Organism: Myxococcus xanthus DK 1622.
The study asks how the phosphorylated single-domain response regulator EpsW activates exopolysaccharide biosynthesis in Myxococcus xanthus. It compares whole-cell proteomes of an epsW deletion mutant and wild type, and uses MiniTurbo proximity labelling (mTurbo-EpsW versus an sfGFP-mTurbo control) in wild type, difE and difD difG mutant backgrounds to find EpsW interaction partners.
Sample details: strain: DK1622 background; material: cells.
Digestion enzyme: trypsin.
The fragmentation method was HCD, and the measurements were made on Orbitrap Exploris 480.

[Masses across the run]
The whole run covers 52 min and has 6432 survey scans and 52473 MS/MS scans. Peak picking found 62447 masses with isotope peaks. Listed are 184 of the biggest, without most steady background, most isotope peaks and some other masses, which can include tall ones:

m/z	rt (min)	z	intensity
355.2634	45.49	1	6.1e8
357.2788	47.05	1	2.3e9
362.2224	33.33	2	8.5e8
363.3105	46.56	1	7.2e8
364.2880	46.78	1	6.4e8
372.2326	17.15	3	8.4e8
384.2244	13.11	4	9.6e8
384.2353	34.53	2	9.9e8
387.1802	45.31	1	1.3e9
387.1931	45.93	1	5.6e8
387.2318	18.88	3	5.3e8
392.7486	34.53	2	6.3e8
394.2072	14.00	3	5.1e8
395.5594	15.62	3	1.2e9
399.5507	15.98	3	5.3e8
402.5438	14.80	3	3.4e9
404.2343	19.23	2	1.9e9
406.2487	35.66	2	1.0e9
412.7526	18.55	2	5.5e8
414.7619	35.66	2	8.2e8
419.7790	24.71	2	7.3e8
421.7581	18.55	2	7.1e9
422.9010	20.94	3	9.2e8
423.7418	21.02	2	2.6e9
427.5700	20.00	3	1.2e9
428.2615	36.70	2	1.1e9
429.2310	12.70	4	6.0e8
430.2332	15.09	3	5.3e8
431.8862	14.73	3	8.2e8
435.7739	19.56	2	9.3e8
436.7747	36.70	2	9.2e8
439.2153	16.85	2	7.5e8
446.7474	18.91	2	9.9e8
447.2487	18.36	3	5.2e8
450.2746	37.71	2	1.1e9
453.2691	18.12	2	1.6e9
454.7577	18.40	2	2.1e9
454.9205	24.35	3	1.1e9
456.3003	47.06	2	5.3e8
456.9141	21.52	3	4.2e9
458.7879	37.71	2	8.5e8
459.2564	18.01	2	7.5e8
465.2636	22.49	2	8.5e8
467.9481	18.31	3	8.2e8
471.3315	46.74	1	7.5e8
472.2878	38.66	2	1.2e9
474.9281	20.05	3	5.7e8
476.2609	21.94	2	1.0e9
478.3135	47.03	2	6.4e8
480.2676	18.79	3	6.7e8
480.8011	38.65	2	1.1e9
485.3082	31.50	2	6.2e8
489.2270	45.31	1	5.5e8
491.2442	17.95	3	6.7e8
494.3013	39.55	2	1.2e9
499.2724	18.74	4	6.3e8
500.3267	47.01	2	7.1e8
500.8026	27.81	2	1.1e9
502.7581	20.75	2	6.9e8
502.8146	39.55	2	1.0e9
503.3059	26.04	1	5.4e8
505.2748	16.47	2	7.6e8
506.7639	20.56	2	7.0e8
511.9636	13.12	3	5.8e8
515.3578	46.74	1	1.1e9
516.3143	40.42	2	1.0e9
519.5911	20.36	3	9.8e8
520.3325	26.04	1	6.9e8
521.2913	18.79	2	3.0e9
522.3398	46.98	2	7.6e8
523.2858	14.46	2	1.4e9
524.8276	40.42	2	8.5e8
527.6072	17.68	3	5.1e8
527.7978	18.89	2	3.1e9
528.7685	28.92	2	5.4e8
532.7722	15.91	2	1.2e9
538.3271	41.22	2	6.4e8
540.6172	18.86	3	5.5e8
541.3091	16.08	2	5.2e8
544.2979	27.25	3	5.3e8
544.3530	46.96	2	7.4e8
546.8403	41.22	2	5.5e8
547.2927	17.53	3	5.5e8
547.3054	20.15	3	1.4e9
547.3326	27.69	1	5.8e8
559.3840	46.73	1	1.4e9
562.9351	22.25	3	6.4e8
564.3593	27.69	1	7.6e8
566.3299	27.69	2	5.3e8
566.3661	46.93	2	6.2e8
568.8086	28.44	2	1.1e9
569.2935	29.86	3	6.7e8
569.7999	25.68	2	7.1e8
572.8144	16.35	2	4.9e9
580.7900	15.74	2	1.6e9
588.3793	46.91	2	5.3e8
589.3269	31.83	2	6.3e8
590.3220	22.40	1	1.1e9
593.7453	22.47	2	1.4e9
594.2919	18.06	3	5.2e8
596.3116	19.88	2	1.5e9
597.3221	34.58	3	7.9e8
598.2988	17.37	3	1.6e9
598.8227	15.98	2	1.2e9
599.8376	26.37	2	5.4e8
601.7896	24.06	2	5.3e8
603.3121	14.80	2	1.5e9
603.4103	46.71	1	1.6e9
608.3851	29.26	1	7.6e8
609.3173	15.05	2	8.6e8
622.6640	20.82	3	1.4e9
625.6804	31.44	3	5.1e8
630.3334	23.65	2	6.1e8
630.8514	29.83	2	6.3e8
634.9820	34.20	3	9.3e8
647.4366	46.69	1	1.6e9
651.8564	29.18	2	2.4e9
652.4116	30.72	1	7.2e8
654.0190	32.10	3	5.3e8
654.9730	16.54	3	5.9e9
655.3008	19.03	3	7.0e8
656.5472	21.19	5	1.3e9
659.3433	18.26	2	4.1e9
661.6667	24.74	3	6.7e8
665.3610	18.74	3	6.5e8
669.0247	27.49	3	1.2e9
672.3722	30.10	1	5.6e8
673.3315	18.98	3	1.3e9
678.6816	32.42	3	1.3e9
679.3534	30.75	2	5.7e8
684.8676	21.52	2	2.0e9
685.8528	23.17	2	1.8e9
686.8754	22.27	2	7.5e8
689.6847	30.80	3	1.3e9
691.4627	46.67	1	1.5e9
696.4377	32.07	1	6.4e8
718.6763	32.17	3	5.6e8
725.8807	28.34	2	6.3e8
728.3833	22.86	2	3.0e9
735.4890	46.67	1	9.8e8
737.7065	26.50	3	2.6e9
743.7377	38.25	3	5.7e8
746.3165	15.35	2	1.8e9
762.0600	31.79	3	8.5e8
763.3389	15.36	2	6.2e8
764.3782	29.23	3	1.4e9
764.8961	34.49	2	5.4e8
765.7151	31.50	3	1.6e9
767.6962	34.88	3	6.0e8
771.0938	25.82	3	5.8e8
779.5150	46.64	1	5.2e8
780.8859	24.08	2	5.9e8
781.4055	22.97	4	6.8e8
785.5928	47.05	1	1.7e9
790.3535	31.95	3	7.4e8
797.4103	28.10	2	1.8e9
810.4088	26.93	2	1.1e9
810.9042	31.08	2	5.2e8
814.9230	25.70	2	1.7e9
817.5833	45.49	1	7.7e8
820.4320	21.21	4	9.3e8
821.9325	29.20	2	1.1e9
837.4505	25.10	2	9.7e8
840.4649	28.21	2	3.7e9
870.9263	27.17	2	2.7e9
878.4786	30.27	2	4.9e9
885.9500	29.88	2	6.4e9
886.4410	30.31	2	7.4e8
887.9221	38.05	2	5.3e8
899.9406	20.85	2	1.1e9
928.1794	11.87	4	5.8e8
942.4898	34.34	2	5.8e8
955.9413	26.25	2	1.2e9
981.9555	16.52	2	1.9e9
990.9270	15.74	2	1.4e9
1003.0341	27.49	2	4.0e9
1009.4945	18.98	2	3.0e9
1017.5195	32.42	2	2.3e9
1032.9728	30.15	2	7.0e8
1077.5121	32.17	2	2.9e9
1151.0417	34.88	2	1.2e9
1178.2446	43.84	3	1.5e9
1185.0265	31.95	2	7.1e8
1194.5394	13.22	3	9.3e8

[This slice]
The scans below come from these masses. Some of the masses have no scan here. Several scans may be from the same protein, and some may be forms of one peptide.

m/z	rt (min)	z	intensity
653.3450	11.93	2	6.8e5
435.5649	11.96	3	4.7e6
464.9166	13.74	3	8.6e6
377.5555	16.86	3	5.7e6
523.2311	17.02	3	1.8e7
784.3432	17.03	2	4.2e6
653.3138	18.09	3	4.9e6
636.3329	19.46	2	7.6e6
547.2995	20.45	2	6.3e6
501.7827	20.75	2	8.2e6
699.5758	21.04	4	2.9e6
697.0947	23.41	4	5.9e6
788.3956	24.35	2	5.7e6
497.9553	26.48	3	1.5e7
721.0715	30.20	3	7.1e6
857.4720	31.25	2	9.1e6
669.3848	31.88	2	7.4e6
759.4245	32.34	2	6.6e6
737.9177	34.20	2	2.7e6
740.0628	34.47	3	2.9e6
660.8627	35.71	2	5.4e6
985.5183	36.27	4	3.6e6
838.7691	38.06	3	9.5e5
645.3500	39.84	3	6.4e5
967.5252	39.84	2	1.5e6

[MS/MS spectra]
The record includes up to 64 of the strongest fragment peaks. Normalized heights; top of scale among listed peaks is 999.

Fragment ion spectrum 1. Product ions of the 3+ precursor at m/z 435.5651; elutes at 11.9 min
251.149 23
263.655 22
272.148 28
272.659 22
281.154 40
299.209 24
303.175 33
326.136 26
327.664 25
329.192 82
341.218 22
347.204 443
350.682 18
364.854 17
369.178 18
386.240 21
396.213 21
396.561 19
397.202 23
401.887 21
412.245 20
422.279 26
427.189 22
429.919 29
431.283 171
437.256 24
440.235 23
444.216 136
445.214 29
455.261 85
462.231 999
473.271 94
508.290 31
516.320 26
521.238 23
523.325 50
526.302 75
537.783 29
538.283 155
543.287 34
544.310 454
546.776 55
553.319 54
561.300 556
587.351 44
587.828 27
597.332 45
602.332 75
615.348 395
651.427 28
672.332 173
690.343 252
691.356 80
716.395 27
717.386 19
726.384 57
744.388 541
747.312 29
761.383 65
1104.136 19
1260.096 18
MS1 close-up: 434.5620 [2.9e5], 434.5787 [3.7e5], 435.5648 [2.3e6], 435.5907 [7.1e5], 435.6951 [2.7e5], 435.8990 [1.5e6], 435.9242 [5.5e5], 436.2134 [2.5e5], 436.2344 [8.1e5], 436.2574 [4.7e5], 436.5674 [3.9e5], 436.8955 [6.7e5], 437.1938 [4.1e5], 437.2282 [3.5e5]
Putative IDs:
1. KGLSSAAEVDTAR, secure
What each peak is: 263.655 b6-H2O++ | 272.148 y5-H2O++ | 272.659 b6++ | 281.154 y5++ | 299.209 b3 | 329.192 y3-H2O | 347.204 y3 | 386.240 b4 | 444.216 y4-H2O | 455.261 b5-H2O | 462.231 y4 | 473.271 b5 | 526.302 b6-H2O | 543.287 y5-H2O | 544.310 b6 | 561.300 y5 | 587.351 a7 | 597.332 b7-H2O | 615.348 b7 | 672.332 y6-H2O | 690.343 y6 | 716.395 a8 | 726.384 b8-H2O | 744.388 b8 | 761.383 y7

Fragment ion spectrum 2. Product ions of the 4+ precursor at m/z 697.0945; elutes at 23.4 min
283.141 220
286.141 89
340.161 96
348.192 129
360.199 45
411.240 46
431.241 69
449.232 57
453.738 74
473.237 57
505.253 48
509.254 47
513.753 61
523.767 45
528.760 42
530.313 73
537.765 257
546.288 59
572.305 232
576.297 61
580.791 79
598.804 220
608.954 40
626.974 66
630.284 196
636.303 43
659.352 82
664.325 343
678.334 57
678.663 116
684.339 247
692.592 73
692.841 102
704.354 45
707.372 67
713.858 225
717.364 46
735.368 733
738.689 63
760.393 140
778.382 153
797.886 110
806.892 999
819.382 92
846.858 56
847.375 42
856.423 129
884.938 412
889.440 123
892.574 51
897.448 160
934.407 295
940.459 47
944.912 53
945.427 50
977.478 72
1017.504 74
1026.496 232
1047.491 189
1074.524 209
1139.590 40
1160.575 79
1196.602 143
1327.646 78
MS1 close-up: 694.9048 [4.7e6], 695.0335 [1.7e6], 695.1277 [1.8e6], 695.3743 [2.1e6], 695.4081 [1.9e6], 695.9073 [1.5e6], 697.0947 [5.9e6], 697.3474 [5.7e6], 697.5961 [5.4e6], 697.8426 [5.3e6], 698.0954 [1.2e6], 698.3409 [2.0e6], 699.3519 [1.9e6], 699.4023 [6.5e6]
Putative IDs:
1. TGDKAVYPGQGVGEVMGIEHTEVAGQR, secure
What each peak is: 283.141 PGQ internal | 286.141 VGE internal | 340.161 PGQG internal | 360.199 y3 | 431.241 y4 | 449.232 y8++ | 473.237 b5 | 509.254 b10++ | 513.753 y9++ | 528.760 b11-H2O++ | 537.765 b11++ | 572.305 b6 | 598.804 y11++ | 659.352 y6 | 664.325 y12++ | 684.339 y20+++ | 692.592 precursor-H2O++++ | 692.841 precursor-NH3++++ | 707.372 a7 | 713.858 y13++ | 717.364 b7-H2O | 735.368 b7 | 738.689 y21+++ | 760.393 y7 | 778.382 y14++ | 797.886 y15-H2O++ | 806.892 y15++ | 856.423 y16++ | 884.938 y17++ | 889.440 b9 | 897.448 y8 | 940.459 y18-NH3++ | 977.478 y19++ | 1017.504 b10 | 1026.496 y9 | 1074.524 b11 | 1139.590 y10 | 1196.602 y11 | 1327.646 y12

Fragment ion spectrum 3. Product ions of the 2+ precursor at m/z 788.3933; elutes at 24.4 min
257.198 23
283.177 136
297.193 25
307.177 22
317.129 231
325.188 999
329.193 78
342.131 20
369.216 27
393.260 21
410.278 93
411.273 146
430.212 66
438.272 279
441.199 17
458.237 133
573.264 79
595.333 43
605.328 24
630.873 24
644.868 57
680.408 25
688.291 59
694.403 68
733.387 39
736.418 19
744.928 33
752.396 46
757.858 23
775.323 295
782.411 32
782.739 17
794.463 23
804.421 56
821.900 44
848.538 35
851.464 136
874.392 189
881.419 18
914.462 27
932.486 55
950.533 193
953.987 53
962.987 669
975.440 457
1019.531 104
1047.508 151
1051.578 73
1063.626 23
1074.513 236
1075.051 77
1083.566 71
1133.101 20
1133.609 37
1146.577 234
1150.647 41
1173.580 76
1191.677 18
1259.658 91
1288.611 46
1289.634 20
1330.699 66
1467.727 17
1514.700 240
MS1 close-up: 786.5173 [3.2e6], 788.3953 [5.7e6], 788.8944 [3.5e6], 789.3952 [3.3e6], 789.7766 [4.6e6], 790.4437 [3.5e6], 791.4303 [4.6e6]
Putative IDs:
1. NMAIVDQAQTDLTR, secure
What each peak is: 317.129 b3 | 430.212 b4 | 605.328 y5 | 733.387 y6 | 804.421 y7 | 932.486 y8 | 1047.508 y9 | 1146.577 y10 | 1259.658 y11 | 1330.699 y12

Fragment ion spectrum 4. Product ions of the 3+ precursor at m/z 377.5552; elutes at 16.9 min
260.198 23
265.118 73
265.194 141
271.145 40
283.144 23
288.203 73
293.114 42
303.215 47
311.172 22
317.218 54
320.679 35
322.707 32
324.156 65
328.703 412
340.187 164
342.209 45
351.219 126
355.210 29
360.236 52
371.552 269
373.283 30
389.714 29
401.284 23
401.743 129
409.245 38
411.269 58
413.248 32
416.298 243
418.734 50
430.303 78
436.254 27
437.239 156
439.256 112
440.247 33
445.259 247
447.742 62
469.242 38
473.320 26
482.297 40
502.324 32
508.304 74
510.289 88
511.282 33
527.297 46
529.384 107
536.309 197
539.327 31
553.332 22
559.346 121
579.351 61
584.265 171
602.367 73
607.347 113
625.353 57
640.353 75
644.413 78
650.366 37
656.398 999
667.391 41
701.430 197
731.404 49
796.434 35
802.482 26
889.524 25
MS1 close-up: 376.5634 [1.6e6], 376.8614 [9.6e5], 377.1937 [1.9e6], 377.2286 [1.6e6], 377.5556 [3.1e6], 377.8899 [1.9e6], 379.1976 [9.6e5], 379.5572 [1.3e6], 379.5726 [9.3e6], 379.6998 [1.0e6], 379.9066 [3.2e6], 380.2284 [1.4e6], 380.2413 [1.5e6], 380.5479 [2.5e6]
Putative IDs:
1. QISTGDILRK, secure
What each peak is: 265.194 y4++ | 303.215 y2 | 311.172 b3-H2O | 322.707 y5++ | 342.209 y6-H2O++ | 351.219 y6++ | 371.552 precursor-H2O+++ | 401.743 y7++ | 416.298 y3 | 436.254 y8-H2O++ | 445.259 y8++ | 469.242 b5-H2O | 529.384 y4 | 584.265 b6-H2O | 644.413 y5 | 701.430 y6 | 802.482 y7 | 889.524 y8

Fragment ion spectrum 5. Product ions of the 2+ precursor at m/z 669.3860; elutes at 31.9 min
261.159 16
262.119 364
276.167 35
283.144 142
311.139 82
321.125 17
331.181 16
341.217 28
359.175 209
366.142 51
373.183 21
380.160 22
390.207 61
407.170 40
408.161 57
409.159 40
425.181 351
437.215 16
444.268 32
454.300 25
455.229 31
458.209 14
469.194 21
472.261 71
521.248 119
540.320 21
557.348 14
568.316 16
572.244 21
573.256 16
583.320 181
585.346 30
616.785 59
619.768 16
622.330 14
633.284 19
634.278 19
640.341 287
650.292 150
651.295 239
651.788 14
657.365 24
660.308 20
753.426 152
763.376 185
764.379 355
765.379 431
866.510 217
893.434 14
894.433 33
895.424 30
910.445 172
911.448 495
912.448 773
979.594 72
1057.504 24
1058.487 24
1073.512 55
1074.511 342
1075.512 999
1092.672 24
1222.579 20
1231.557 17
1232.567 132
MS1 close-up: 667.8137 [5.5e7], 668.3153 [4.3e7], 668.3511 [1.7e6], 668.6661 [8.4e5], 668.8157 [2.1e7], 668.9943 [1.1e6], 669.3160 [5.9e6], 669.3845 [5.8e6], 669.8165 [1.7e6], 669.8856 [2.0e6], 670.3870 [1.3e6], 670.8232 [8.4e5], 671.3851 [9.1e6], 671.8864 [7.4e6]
Putative IDs:
1. MNLILLGPPNAGK, secure
What each peak is: 331.181 a3 | 359.175 b3 | 455.229 b4-NH3 | 472.261 b4 | 557.348 a5 | 568.316 b5-NH3 | 583.320 y6 | 585.346 b5 | 640.341 y7 | 753.426 y8 | 866.510 y9 | 979.594 y10 | 1092.672 y11
Probable co-eluting peptide: NFYFLEMNTR (2+), giving 262.119 b2 | 276.167 y2 | 390.207 y3 | 425.181 b3 | 521.248 y4 | 650.292 y5 | 763.376 y6 | 910.445 y7 | 1073.512 y8

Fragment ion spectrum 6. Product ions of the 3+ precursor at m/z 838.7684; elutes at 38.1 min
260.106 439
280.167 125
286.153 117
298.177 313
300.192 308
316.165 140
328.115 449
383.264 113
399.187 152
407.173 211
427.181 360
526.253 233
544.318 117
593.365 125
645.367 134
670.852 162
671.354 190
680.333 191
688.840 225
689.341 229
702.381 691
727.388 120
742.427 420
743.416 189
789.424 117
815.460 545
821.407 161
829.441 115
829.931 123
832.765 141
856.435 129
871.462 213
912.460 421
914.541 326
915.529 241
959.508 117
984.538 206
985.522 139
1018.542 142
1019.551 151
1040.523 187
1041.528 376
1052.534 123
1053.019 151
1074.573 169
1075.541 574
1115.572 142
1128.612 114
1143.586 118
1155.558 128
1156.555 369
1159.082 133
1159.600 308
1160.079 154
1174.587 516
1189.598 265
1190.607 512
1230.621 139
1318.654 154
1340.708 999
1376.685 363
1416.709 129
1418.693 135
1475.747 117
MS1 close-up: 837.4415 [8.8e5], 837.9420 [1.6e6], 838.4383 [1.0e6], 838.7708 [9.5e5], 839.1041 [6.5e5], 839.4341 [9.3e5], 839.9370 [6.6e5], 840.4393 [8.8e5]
Putative IDs:
1. VAGPLM[Oxidation]AAGQYVPDDVVIGIVEER, probable
What each peak is: 286.153 y2-H2O | 328.115 PDD internal | 383.264 VIGI internal | 427.181 VPDD internal | 526.253 PDDVV internal | 645.367 y5 | 670.852 y12++ | 671.354 y12++ iso1 | 702.381 y6 | 727.388 b8 | 815.460 y7 | 832.765 precursor-H2O+++ | 912.460 b10 | 914.541 y8 | 1075.541 b11 | 1128.612 y10 | 1174.587 b12 | 1340.708 y12

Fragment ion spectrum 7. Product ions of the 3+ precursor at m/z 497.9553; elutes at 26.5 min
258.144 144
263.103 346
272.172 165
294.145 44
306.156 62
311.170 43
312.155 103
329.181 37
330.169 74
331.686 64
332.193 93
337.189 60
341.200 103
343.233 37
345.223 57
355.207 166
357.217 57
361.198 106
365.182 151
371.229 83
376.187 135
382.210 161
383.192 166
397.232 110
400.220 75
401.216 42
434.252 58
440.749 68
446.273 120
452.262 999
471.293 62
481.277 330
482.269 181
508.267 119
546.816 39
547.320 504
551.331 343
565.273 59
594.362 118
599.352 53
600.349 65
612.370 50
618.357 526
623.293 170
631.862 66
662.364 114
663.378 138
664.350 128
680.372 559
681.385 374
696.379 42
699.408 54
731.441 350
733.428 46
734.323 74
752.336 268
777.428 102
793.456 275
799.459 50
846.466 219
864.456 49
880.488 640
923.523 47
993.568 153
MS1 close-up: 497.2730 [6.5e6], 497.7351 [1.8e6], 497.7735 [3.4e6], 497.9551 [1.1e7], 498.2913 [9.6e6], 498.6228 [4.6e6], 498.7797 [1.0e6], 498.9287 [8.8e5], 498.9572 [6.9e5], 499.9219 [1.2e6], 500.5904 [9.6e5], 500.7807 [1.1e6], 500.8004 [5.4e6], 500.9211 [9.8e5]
Putative IDs:
1. QLSAVISLEVPHAK, secure
What each peak is: 258.144 SAV internal | 306.156 PHA internal | 311.170 b3-H2O | 312.155 b3-NH3 | 329.181 b3 | 331.686 y6-H2O++ | 355.207 y3 | 371.229 LSAV internal | 382.210 b4-H2O | 383.192 b4-NH3 | 397.232 y7++ | 400.220 b4 | 434.252 y4-H2O | 440.749 y8++ | 452.262 y4 | 481.277 b5-H2O | 551.331 y5 | 594.362 b6-H2O | 612.370 b6 | 662.364 y6-H2O | 680.372 y6 | 681.385 b7-H2O | 699.408 b7 | 793.456 y7 | 880.488 y8 | 923.523 b9-H2O | 993.568 y9
Probable co-eluting peptide: FDLATTLGR (2+), giving 263.103 b2 | 345.223 y3 | 376.187 b3 | 446.273 y4 | 547.320 y5 | 618.357 y6 | 731.441 y7 | 846.466 y8

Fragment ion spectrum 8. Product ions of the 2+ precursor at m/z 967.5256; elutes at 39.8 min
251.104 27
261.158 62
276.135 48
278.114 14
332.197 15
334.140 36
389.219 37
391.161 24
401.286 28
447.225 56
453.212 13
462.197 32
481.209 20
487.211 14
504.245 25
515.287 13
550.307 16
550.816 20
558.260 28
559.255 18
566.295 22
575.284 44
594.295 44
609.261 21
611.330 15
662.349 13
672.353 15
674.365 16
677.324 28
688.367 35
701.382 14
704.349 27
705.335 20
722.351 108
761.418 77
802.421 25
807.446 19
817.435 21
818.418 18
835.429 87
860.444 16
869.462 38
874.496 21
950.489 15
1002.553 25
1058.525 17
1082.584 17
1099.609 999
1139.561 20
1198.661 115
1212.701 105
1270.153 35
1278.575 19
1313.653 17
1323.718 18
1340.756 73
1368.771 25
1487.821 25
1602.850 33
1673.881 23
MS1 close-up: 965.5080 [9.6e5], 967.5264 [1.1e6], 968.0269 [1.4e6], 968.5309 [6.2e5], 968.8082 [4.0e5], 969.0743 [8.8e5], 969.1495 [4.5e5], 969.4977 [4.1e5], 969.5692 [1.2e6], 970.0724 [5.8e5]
Putative IDs:
1. LFADFQIPQISTGDILR, secure
What each peak is: 261.158 b2 | 276.135 FQ internal | 332.197 b3 | 334.140 FAD internal | 389.219 FQI internal | 391.161 DFQ internal | 401.286 y3 | 447.225 b4 | 462.197 ADFQ internal | 481.209 FADF internal | 504.245 DFQI internal | 550.307 y10++ | 566.295 a5 | 594.295 b5 | 704.349 b6-H2O | 705.335 b6-NH3 | 722.351 b6 | 761.418 y7 | 817.435 b7-H2O | 818.418 b7-NH3 | 835.429 b7 | 874.496 y8 | 1002.553 y9 | 1082.584 y10-NH3 | 1099.609 y10 | 1212.701 y11 | 1323.718 y12-NH3 | 1340.756 y12 | 1487.821 y13 | 1602.850 y14 | 1673.881 y15

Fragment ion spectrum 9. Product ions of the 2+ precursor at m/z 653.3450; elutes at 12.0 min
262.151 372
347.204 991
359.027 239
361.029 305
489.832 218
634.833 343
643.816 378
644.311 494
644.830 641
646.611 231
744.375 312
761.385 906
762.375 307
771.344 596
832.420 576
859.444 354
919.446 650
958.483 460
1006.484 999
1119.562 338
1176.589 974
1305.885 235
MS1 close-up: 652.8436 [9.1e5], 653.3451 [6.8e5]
Putative IDs:
1. KGLSSAAEVDTAR as its M+1 isotope, secure
What each peak is: 347.204 y3 | 744.375 b8 | 761.385 y7 | 832.420 y8 | 919.446 y9 | 958.483 b10 | 1006.484 y10 | 1119.562 y11 | 1176.589 y12

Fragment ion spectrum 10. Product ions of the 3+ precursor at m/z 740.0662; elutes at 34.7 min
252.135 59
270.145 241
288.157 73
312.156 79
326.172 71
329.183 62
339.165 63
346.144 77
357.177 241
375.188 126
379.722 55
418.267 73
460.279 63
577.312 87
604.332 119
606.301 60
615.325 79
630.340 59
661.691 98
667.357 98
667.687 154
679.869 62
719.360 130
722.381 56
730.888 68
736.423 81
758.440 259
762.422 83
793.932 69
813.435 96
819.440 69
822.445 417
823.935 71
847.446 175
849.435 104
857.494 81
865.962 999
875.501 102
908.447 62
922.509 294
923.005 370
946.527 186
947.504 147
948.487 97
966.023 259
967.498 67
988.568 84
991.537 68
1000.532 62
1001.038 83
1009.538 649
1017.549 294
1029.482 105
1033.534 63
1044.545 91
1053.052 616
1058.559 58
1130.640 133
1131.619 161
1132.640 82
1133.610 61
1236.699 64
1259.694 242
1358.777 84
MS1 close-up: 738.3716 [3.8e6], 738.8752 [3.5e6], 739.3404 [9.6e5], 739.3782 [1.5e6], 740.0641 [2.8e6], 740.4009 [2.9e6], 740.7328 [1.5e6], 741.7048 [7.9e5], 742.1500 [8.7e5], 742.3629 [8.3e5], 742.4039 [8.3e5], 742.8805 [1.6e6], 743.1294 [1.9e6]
Putative IDs:
1. ISSSLSGDLVELAVKDGEAVTK, secure
What each peak is: 270.145 b3-H2O | 288.157 b3 | 357.177 b4-H2O | 375.188 b4 | 418.267 y4 | 604.332 y6 | 630.340 y12++ | 679.869 y13++ | 719.360 y7 | 736.423 y14++ | 793.932 y15++ | 813.435 y16-H2O++ | 822.445 y16++ | 847.446 y8 | 865.962 y17++ | 922.509 y18++ | 923.005 y18++ iso1 | 946.527 y9 | 966.023 y19++ | 1000.532 y10-NH3 | 1001.038 y20-NH3++ | 1009.538 y20++ | 1017.549 y10 | 1044.545 y21-NH3++ | 1053.052 y21++ | 1130.640 y11 | 1259.694 y12 | 1358.777 y13

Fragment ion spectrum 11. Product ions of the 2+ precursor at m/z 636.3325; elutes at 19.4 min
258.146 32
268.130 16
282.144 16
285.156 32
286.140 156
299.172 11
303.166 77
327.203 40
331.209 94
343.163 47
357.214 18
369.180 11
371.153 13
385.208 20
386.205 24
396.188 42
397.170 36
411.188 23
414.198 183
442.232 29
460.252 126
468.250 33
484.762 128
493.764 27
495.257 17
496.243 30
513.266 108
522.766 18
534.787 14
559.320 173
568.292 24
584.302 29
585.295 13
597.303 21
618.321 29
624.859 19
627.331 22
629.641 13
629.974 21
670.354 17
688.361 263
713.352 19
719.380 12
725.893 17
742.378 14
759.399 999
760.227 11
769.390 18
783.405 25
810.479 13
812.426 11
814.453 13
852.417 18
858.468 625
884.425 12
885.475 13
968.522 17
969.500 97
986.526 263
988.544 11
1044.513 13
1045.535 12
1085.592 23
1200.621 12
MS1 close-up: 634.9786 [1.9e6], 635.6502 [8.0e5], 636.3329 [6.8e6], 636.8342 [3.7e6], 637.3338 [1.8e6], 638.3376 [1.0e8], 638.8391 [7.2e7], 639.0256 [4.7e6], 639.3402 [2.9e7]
Putative IDs:
1. ADVQVAEVEVGR, secure
What each peak is: 258.146 a3 | 268.130 b3-H2O | 286.140 b3 | 299.172 QVA internal | 327.203 VQV internal | 331.209 y3 | 343.163 DVQ internal | 385.208 VEVG internal | 386.205 a4 | 396.188 b4-H2O | 397.170 b4-NH3 | 414.198 b4 | 442.232 DVQV internal | 460.252 y4 | 484.762 y9-H2O++ | 493.764 y9++ | 495.257 b5-H2O | 496.243 b5-NH3 | 513.266 b5 | 534.787 y10-NH3++ | 559.320 y5 | 584.302 b6 | 627.331 precursor-H2O++ | 670.354 y6-H2O | 688.361 y6 | 713.352 b7 | 742.378 y7-NH3 | 759.399 y7 | 858.468 y8 | 968.522 y9-H2O | 969.500 y9-NH3 | 986.526 y9 | 1085.592 y10 | 1200.621 y11

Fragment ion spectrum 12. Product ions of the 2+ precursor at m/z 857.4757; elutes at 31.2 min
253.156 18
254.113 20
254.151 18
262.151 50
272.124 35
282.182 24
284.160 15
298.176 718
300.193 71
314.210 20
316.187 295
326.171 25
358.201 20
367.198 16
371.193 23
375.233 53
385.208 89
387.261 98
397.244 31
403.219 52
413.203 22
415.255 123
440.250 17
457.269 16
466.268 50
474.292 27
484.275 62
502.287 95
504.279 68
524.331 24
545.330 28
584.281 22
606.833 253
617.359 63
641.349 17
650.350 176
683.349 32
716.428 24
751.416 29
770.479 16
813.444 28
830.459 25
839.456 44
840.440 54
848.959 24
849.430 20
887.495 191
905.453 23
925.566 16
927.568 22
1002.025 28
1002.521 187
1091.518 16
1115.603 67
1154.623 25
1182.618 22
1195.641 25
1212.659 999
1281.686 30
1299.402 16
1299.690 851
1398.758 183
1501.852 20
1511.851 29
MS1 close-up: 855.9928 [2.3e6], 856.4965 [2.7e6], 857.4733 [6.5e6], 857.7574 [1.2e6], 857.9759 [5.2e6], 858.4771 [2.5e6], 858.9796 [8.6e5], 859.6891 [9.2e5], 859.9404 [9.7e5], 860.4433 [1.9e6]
Putative IDs:
1. TTLVSPIDGNVIELSR, secure
What each peak is: 262.151 y2 | 282.182 LVS-H2O internal | 284.160 VSP internal | 298.176 b3-H2O | 300.193 LVS internal | 316.187 b3 | 326.171 PID internal | 375.233 y3 | 387.261 a4 | 397.244 b4-H2O | 413.203 SPID internal | 415.255 b4 | 474.292 a5 | 484.275 b5-H2O | 502.287 b5 | 504.279 y4 | 606.833 y11++ | 617.359 y5 | 641.349 y12-H2O++ | 650.350 y12++ | 716.428 y6 | 813.444 y7-NH3 | 848.959 precursor-NH3++ | 887.495 y8 | 1002.521 y9 | 1115.603 y10 | 1195.641 y11-NH3 | 1212.659 y11 | 1281.686 y12-H2O | 1299.690 y12 | 1398.758 y13 | 1511.851 y14

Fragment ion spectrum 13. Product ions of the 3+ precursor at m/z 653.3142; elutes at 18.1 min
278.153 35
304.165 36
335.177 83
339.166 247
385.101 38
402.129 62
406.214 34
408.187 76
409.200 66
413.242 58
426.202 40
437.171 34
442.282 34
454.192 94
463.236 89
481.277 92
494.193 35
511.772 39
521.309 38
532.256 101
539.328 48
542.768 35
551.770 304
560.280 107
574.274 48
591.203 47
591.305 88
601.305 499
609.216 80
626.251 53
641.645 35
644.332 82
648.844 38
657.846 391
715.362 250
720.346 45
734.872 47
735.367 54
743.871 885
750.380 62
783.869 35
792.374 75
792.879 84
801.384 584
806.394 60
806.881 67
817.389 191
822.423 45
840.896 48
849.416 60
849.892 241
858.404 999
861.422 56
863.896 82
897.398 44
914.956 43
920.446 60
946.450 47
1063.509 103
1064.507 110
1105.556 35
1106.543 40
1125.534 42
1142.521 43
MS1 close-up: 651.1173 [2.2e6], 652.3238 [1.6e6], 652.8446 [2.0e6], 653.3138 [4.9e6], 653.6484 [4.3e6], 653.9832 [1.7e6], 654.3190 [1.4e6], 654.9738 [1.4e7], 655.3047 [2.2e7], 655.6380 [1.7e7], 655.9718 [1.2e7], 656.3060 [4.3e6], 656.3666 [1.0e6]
Putative IDs:
1. ELNDGDIVREPEQGAGMK, secure
What each peak is: 278.153 y2 | 335.177 y3 | 339.166 b3-H2O | 402.129 NDGD internal | 406.214 y4 | 409.200 y8++ | 454.192 b4-H2O | 463.236 y5 | 542.768 y10-H2O++ | 551.770 y10++ | 574.274 y6-NH3 | 601.305 y11++ | 626.251 b6-H2O | 648.844 y12-H2O++ | 657.846 y12++ | 715.362 y13++ | 734.872 y14-H2O++ | 735.367 y14-H2O++ iso1 | 743.871 y14++ | 792.374 y15-H2O++ | 792.879 y15-NH3++ | 801.384 y15++ | 817.389 y8 | 840.896 b16++ | 849.892 y16-NH3++ | 858.404 y16++ | 914.956 y17++

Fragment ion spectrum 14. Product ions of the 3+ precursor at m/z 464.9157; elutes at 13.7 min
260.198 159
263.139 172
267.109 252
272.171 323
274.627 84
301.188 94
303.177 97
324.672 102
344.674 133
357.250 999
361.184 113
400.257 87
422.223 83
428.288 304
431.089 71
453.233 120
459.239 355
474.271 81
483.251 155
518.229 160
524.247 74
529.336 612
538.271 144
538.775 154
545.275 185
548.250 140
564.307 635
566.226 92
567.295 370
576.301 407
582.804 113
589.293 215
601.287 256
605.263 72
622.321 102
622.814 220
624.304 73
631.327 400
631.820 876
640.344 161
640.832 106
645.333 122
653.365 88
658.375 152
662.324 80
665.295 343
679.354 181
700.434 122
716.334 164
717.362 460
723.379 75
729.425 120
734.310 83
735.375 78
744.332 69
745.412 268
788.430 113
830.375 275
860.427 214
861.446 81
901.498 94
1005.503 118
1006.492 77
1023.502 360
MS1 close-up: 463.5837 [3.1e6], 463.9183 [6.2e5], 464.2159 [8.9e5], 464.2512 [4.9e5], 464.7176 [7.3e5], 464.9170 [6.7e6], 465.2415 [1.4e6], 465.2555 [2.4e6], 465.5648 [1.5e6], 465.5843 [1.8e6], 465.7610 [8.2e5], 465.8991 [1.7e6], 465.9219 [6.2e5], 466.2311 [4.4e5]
Putative IDs:
1. LQKYDSETAPLK, secure
What each peak is: 260.198 y2 | 324.672 b5++ | 357.250 y3 | 428.288 y4 | 459.239 precursor-NH3+++ | 529.336 y5 | 567.295 y10-H2O++ | 576.301 y10++ | 631.327 y11-H2O++ | 631.820 y11-NH3++ | 658.375 y6 | 717.362 b6-H2O | 735.375 b6 | 745.412 y7 | 1023.502 y9
Probable co-eluting peptide: EHPEIAKDIEGR (3+), giving 267.109 b2 | 361.184 y3 | 474.271 y4 | 589.293 y5 | 788.430 y7

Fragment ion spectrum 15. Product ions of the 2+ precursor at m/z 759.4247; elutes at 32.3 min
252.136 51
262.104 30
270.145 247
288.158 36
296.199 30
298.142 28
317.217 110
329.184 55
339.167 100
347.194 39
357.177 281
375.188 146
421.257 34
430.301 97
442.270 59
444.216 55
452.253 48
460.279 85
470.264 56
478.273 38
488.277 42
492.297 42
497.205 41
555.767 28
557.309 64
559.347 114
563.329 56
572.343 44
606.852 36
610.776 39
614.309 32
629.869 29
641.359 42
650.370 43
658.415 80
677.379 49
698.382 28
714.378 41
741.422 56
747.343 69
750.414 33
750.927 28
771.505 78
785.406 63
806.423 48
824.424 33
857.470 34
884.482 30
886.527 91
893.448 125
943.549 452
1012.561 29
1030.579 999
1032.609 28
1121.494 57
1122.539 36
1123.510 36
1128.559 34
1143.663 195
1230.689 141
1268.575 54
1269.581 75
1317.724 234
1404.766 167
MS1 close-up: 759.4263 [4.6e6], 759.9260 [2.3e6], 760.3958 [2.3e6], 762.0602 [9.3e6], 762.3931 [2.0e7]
Compared with scan 10, the neutral mass is about 700.34 Da lighter. Recurring here: that scan's b3 and b4. Moved by the same mass, divided by the ion's charge: that scan's y11 to 430.301 (y4 here), y12 to 559.347 (y5 here), y18++ to 572.343 (y11++ here).
Putative IDs:
1. ISSSLSGDLVELAVK, secure
What each peak is: 262.104 SSS internal | 270.145 b3-H2O | 288.158 b3 | 317.217 y3 | 347.194 a4 | 357.177 b4-H2O | 375.188 b4 | 430.301 y4 | 460.279 a5 | 470.264 b5-H2O | 488.277 b5 | 559.347 y5 | 563.329 y11-H2O++ | 572.343 y11++ | 606.852 y12-H2O++ | 614.309 b7-H2O | 650.370 y13-H2O++ | 658.415 y6 | 747.343 b8 | 750.414 precursor-H2O++ | 771.505 y7 | 886.527 y8 | 943.549 y9 | 1012.561 y10-H2O | 1030.579 y10 | 1143.663 y11 | 1230.689 y12 | 1317.724 y13 | 1404.766 y14

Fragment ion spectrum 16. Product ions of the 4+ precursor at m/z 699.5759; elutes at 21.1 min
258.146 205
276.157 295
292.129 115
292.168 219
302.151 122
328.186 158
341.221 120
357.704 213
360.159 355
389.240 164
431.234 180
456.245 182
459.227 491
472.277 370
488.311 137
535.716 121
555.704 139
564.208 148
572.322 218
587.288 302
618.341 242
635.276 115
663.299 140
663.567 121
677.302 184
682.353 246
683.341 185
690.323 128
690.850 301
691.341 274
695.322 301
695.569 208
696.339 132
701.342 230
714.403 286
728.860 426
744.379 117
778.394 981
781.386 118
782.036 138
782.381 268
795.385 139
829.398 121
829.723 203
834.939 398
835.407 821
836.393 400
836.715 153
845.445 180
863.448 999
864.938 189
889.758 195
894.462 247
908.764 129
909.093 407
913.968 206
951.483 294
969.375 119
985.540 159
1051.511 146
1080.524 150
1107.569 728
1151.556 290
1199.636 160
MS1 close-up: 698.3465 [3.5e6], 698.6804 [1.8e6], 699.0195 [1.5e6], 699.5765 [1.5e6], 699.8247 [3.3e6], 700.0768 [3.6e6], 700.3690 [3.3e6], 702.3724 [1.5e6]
Putative IDs:
1. AGYC[Carbamidomethyl]DKC[Carbamidomethyl]NTGLVQRPDDMPEVIEK, secure
What each peak is: 258.146 y2-H2O | 276.157 y2 | 292.129 b3 | 341.221 LVQ internal | 357.704 y6++ | 389.240 y3 | 488.311 y4 | 555.704 b10-NH3++ | 564.208 b10++ | 695.322 precursor-NH3++++ | 695.569 precursor-NH3++++ iso1 | 714.403 y6 | 728.860 y12++ | 778.394 y13++ | 782.036 y20+++ | 834.939 y14++ | 835.407 y21+++ | 845.445 y7 | 863.448 y15++ | 889.758 y22+++ | 908.764 y23+++ | 909.093 y23+++ iso1 | 913.968 y16++

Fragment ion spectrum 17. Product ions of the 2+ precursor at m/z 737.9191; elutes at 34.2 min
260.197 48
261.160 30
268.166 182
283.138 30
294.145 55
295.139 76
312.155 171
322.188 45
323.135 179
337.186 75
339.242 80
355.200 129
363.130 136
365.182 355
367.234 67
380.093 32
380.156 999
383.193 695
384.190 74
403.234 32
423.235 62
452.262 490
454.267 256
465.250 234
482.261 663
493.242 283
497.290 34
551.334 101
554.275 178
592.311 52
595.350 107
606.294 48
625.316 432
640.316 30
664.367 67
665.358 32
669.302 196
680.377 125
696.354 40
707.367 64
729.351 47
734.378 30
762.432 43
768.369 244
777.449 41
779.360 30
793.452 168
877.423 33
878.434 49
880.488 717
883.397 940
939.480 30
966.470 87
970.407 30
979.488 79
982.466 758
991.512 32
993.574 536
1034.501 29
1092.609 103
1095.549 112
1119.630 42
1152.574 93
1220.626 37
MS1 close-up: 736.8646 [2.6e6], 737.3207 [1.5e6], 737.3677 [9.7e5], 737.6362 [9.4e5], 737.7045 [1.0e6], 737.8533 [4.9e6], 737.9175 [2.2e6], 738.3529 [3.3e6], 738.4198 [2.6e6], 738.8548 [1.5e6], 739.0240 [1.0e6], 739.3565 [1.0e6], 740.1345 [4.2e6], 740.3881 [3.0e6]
Against scan 7, the neutral mass is about 17.02 Da lighter. Recurring here: scan 7's y4, y5, y6, y7, y8 and y9. Shifted by that mass: scan 7's b3 to 312.155, b4 to 383.193, b6 to 595.350.
Putative IDs:
1. [Gln->pyro-Glu]-QLSAVISLEVPHAK, secure
What each peak is: 294.145 b3-H2O | 312.155 b3 | 355.200 a4 | 365.182 b4-H2O | 383.193 b4 | 452.262 y4 | 454.267 a5 | 482.261 b5 | 497.290 y9++ | 551.334 y5 | 595.350 b6 | 664.367 b7-H2O | 680.377 y6 | 777.449 b8-H2O | 793.452 y7 | 880.488 y8 | 993.574 y9

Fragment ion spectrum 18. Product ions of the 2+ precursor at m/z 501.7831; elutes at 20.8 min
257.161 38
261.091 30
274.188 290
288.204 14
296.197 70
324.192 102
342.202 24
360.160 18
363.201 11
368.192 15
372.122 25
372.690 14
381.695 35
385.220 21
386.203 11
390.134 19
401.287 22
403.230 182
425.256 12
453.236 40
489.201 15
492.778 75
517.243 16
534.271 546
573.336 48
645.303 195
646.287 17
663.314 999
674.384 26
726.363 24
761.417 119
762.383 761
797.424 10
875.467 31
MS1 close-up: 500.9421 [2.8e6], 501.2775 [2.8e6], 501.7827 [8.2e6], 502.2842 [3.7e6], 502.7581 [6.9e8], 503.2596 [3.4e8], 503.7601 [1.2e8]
Against scan 4, the neutral mass is about 128.09 Da lighter. Moved by the same mass: scan 4's y3 to 288.204 (y2 here), y4 to 401.287 (y3 here), y6 to 573.336 (y5 here), y7 to 674.384 (y6 here), y8 to 761.417 (y7 here).
Putative IDs:
1. QISTGDILR, probable
What each peak is: 288.204 y2 | 401.287 y3 | 492.778 precursor-H2O++ | 573.336 y5 | 674.384 y6 | 761.417 y7

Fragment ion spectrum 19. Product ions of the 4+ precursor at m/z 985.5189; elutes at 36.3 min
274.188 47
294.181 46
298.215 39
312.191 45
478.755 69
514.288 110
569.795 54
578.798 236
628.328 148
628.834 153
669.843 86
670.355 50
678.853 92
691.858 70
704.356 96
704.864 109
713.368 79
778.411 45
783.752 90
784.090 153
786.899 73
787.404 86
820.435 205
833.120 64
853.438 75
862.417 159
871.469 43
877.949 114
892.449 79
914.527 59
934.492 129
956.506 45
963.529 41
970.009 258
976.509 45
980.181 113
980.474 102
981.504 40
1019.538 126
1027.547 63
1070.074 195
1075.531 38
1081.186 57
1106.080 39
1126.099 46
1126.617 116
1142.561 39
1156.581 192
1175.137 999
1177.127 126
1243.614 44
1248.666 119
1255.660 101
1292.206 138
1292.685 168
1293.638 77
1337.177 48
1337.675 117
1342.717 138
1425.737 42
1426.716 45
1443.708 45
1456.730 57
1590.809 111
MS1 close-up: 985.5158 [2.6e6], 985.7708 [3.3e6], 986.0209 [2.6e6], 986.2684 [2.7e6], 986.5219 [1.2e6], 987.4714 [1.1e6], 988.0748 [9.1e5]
Putative IDs:
1. ALIKNEGTEAEVTSFPITVALDTRPPNVLPGMSSEVR, secure
What each peak is: 274.188 y2 | 294.181 PIT-H2O internal | 298.215 b3 | 312.191 PIT internal | 478.755 b9++ | 569.795 b11-H2O++ | 578.798 b11++ | 628.328 b12++ | 628.834 b12++ iso1 | 669.843 b13-H2O++ | 678.853 b13++ | 691.858 y13++ | 713.368 b14-H2O++ | 783.752 y22+++ | 784.090 y22+++ iso1 | 786.899 b15-H2O++ | 787.404 b15-NH3++ | 820.435 y15++ | 862.417 y8 | 877.949 y16++ | 892.449 b17-NH3++ | 934.492 y17++ | 956.506 b9 | 970.009 y18++ | 1019.538 y19++ | 1027.547 b10 | 1070.074 y20++ | 1126.617 y21++ | 1156.581 b11 | 1175.137 y22++ | 1248.666 y23++ | 1255.660 b12 | 1292.206 y24++ | 1342.717 y25++ | 1425.737 b14-H2O | 1426.716 b14-NH3 | 1443.708 b14 | 1590.809 b15

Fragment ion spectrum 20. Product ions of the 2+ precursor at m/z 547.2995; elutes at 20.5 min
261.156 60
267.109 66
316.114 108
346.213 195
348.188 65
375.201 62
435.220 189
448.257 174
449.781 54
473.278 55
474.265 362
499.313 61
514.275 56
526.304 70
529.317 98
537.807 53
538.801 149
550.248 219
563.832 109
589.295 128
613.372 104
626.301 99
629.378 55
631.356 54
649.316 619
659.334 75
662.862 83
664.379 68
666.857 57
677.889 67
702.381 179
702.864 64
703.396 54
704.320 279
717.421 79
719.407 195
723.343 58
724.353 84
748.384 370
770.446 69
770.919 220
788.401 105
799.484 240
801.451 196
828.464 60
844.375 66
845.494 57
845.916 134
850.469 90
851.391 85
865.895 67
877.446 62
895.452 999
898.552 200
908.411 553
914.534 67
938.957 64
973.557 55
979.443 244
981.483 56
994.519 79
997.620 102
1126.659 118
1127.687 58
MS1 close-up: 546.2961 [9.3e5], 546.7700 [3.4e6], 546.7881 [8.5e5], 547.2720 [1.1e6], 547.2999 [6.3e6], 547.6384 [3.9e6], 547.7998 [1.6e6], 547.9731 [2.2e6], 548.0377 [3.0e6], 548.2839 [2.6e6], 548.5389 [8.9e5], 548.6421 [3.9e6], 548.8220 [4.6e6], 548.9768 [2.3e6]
Putative IDs:
1. VVFVVDSSNK, secure
What each peak is: 261.156 y2 | 346.213 b3 | 348.188 y3 | 435.220 y4 | 550.248 y5 | 649.316 y6 | 748.384 y7 | 877.446 y8-H2O | 895.452 y8 | 994.519 y9
Probable co-eluting peptide: LAGFDDVEAR (2+), giving 375.201 y3 | 474.265 y4 | 589.295 y5 | 704.320 y6 | 851.391 y7 | 908.411 y8 | 979.443 y9

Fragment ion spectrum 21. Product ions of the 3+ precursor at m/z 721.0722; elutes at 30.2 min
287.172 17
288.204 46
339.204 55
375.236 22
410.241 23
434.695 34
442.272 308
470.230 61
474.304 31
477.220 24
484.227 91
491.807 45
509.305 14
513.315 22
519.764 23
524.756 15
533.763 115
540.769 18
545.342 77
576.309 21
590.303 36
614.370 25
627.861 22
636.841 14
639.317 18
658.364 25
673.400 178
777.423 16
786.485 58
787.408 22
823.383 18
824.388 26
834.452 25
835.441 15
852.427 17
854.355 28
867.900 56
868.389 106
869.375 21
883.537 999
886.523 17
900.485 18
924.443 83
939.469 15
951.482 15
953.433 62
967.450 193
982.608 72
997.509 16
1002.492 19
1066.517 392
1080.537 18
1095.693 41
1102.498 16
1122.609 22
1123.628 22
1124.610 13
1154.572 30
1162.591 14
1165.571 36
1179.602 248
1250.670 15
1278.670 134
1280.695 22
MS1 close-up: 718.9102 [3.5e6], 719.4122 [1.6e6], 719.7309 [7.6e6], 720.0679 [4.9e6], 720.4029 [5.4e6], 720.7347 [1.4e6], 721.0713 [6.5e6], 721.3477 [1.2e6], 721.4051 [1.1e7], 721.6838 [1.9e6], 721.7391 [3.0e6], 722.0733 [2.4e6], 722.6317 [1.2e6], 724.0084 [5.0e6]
Putative IDs:
1. ISAETHNDVVLVPIQAVTVR, secure
What each peak is: 339.204 PIQ internal | 375.236 y3 | 410.241 PIQA internal | 434.695 b8++ | 442.272 y8++ | 474.304 y4 | 484.227 b9++ | 491.807 y9++ | 509.305 PIQAV internal | 524.756 b10-H2O++ | 533.763 b10++ | 545.342 y5 | 590.303 b11++ | 639.317 b6 | 673.400 y6 | 786.485 y7 | 868.389 b8 | 883.537 y8 | 967.450 b9 | 982.608 y9 | 1066.517 b10 | 1095.693 y10 | 1179.602 b11 | 1250.670 a12 | 1278.670 b12

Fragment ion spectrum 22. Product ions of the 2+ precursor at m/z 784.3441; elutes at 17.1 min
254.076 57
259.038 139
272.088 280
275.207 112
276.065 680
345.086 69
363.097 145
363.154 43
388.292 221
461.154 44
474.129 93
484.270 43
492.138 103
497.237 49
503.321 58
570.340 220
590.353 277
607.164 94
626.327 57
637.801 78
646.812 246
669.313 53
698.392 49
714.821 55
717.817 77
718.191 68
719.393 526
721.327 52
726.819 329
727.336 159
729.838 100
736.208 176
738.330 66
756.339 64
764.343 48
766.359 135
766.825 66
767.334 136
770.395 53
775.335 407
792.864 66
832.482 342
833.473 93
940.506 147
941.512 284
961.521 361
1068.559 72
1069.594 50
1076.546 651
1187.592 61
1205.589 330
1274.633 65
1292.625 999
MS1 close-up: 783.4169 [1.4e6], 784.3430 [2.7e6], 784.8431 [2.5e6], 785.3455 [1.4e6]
Putative IDs:
1. DC[Carbamidomethyl]SEDEIESDLKK, secure
What each peak is: 275.207 y2 | 276.065 b2 | 345.086 b3-H2O | 363.097 b3 | 388.292 y3 | 461.154 SEDE internal | 474.129 b4-H2O | 492.138 b4 | 503.321 y4 | 590.353 y5 | 607.164 b5 | 646.812 y11++ | 717.817 y12-H2O++ | 718.191 b6-H2O | 719.393 y6 | 736.208 b6 | 775.335 precursor-H2O++ | 832.482 y7 | 961.521 y8 | 1076.546 y9 | 1205.589 y10 | 1292.625 y11

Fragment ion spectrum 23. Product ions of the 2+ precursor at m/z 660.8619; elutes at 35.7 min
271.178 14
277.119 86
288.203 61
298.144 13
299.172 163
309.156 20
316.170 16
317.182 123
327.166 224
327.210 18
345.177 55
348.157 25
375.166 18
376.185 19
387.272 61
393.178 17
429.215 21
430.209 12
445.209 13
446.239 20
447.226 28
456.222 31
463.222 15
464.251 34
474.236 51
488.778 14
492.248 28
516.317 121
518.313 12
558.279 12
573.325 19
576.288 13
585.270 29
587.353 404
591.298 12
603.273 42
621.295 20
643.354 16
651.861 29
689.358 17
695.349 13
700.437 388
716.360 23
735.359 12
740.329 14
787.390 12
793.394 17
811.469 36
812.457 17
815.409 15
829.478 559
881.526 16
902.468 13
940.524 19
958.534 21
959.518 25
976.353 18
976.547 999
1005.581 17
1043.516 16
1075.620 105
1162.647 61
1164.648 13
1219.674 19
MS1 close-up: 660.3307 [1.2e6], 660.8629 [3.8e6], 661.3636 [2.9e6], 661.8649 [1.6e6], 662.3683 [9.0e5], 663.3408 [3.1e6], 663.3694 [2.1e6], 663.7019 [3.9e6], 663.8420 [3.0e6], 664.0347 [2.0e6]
Putative IDs:
1. TGSVFEIAEVLR, secure
What each peak is: 271.178 y2-NH3 | 277.119 FE internal | 288.203 y2 | 317.182 a4 | 327.166 b4-H2O | 345.177 b4 | 376.185 VFE internal | 387.272 y3 | 463.222 SVFE internal | 464.251 a5 | 474.236 b5-H2O | 488.778 y8++ | 492.248 b5 | 516.317 y4 | 573.325 y10-NH3++ | 587.353 y5 | 603.273 b6-H2O | 621.295 b6 | 651.861 precursor-H2O++ | 700.437 y6 | 716.360 b7-H2O | 787.390 b8-H2O | 811.469 y7-H2O | 812.457 y7-NH3 | 829.478 y7 | 958.534 y8-H2O | 959.518 y8-NH3 | 976.547 y8 | 1075.620 y9 | 1162.647 y10 | 1219.674 y11

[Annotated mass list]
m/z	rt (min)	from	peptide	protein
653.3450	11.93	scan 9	KGLSSAAEVDTAR as its M+1 isotope	Efflux transporter, RND family, MFP subunit (Q1D4S3)
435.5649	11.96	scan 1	KGLSSAAEVDTAR	Efflux transporter, RND family, MFP subunit (Q1D4S3)
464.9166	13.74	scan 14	LQKYDSETAPLK	adk
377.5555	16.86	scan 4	QISTGDILRK	adk
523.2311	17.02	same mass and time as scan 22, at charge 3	DC[Carbamidomethyl]SEDEIESDLKK	Transcriptional regulator, CarD family (Q1D927)
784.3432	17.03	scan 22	DC[Carbamidomethyl]SEDEIESDLKK	Transcriptional regulator, CarD family (Q1D927)
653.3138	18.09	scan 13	ELNDGDIVREPEQGAGMK	Efflux transporter, RND family, MFP subunit (Q1D4S3)
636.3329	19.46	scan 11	ADVQVAEVEVGR	Efflux transporter, RND family, MFP subunit (Q1D4S3)
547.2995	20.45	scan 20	VVFVVDSSNK	Efflux transporter, RND family, MFP subunit (Q1D4S3)
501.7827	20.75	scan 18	QISTGDILR	adk
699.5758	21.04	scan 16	AGYC[Carbamidomethyl]DKC[Carbamidomethyl]NTGLVQRPDDMPEVIEK	adk
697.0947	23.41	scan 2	TGDKAVYPGQGVGEVMGIEHTEVAGQR	Transcriptional regulator, CarD family (Q1D927)
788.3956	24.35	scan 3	NMAIVDQAQTDLTR	Efflux transporter, RND family, MFP subunit (Q1D4S3)
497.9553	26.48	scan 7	QLSAVISLEVPHAK	adk
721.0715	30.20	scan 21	ISAETHNDVVLVPIQAVTVR	Efflux transporter, RND family, MFP subunit (Q1D4S3)
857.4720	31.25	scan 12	TTLVSPIDGNVIELSR	Efflux transporter, RND family, MFP subunit (Q1D4S3)
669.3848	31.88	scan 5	MNLILLGPPNAGK	adk
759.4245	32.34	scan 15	ISSSLSGDLVELAVK	Efflux transporter, RND family, MFP subunit (Q1D4S3)
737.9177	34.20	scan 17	[Gln->pyro-Glu]-QLSAVISLEVPHAK	adk
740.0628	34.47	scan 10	ISSSLSGDLVELAVKDGEAVTK	Efflux transporter, RND family, MFP subunit (Q1D4S3)
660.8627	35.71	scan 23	TGSVFEIAEVLR	Transcriptional regulator, CarD family (Q1D927)
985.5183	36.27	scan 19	ALIKNEGTEAEVTSFPITVALDTRPPNVLPGMSSEVR	Efflux transporter, RND family, MFP subunit (Q1D4S3)
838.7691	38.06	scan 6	VAGPLM[Oxidation]AAGQYVPDDVVIGIVEER	adk
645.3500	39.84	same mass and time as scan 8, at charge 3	LFADFQIPQISTGDILR	adk
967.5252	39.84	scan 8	LFADFQIPQISTGDILR	adk

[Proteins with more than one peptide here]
- Scans 1, 3, 9, 10, 11, 12, 13, 15, 19, 20 and 21: 10 peptides of Efflux transporter, RND family, MFP subunit (MXAN_4175, Q1D4S3). These scans cover residues 62-83, 111-122, 136-148, 168-197, 265-321, 349-358 and 397-414 of its 419 residues.
- Scans 2, 22 and 23: 3 peptides of Transcriptional regulator, CarD family (MXAN_2627, Q1D927). These scans cover residues 7-33, 101-112 and 147-159 of its 164 residues.
- Scans 4, 5, 6, 7, 8, 14, 16, 17 and 18: 8 peptides of Adenylate kinase (adk, Q1D754). These scans cover residues 1-13, 20-37, 48-71, 106-119, 147-170 and 172-183 of its 215 residues.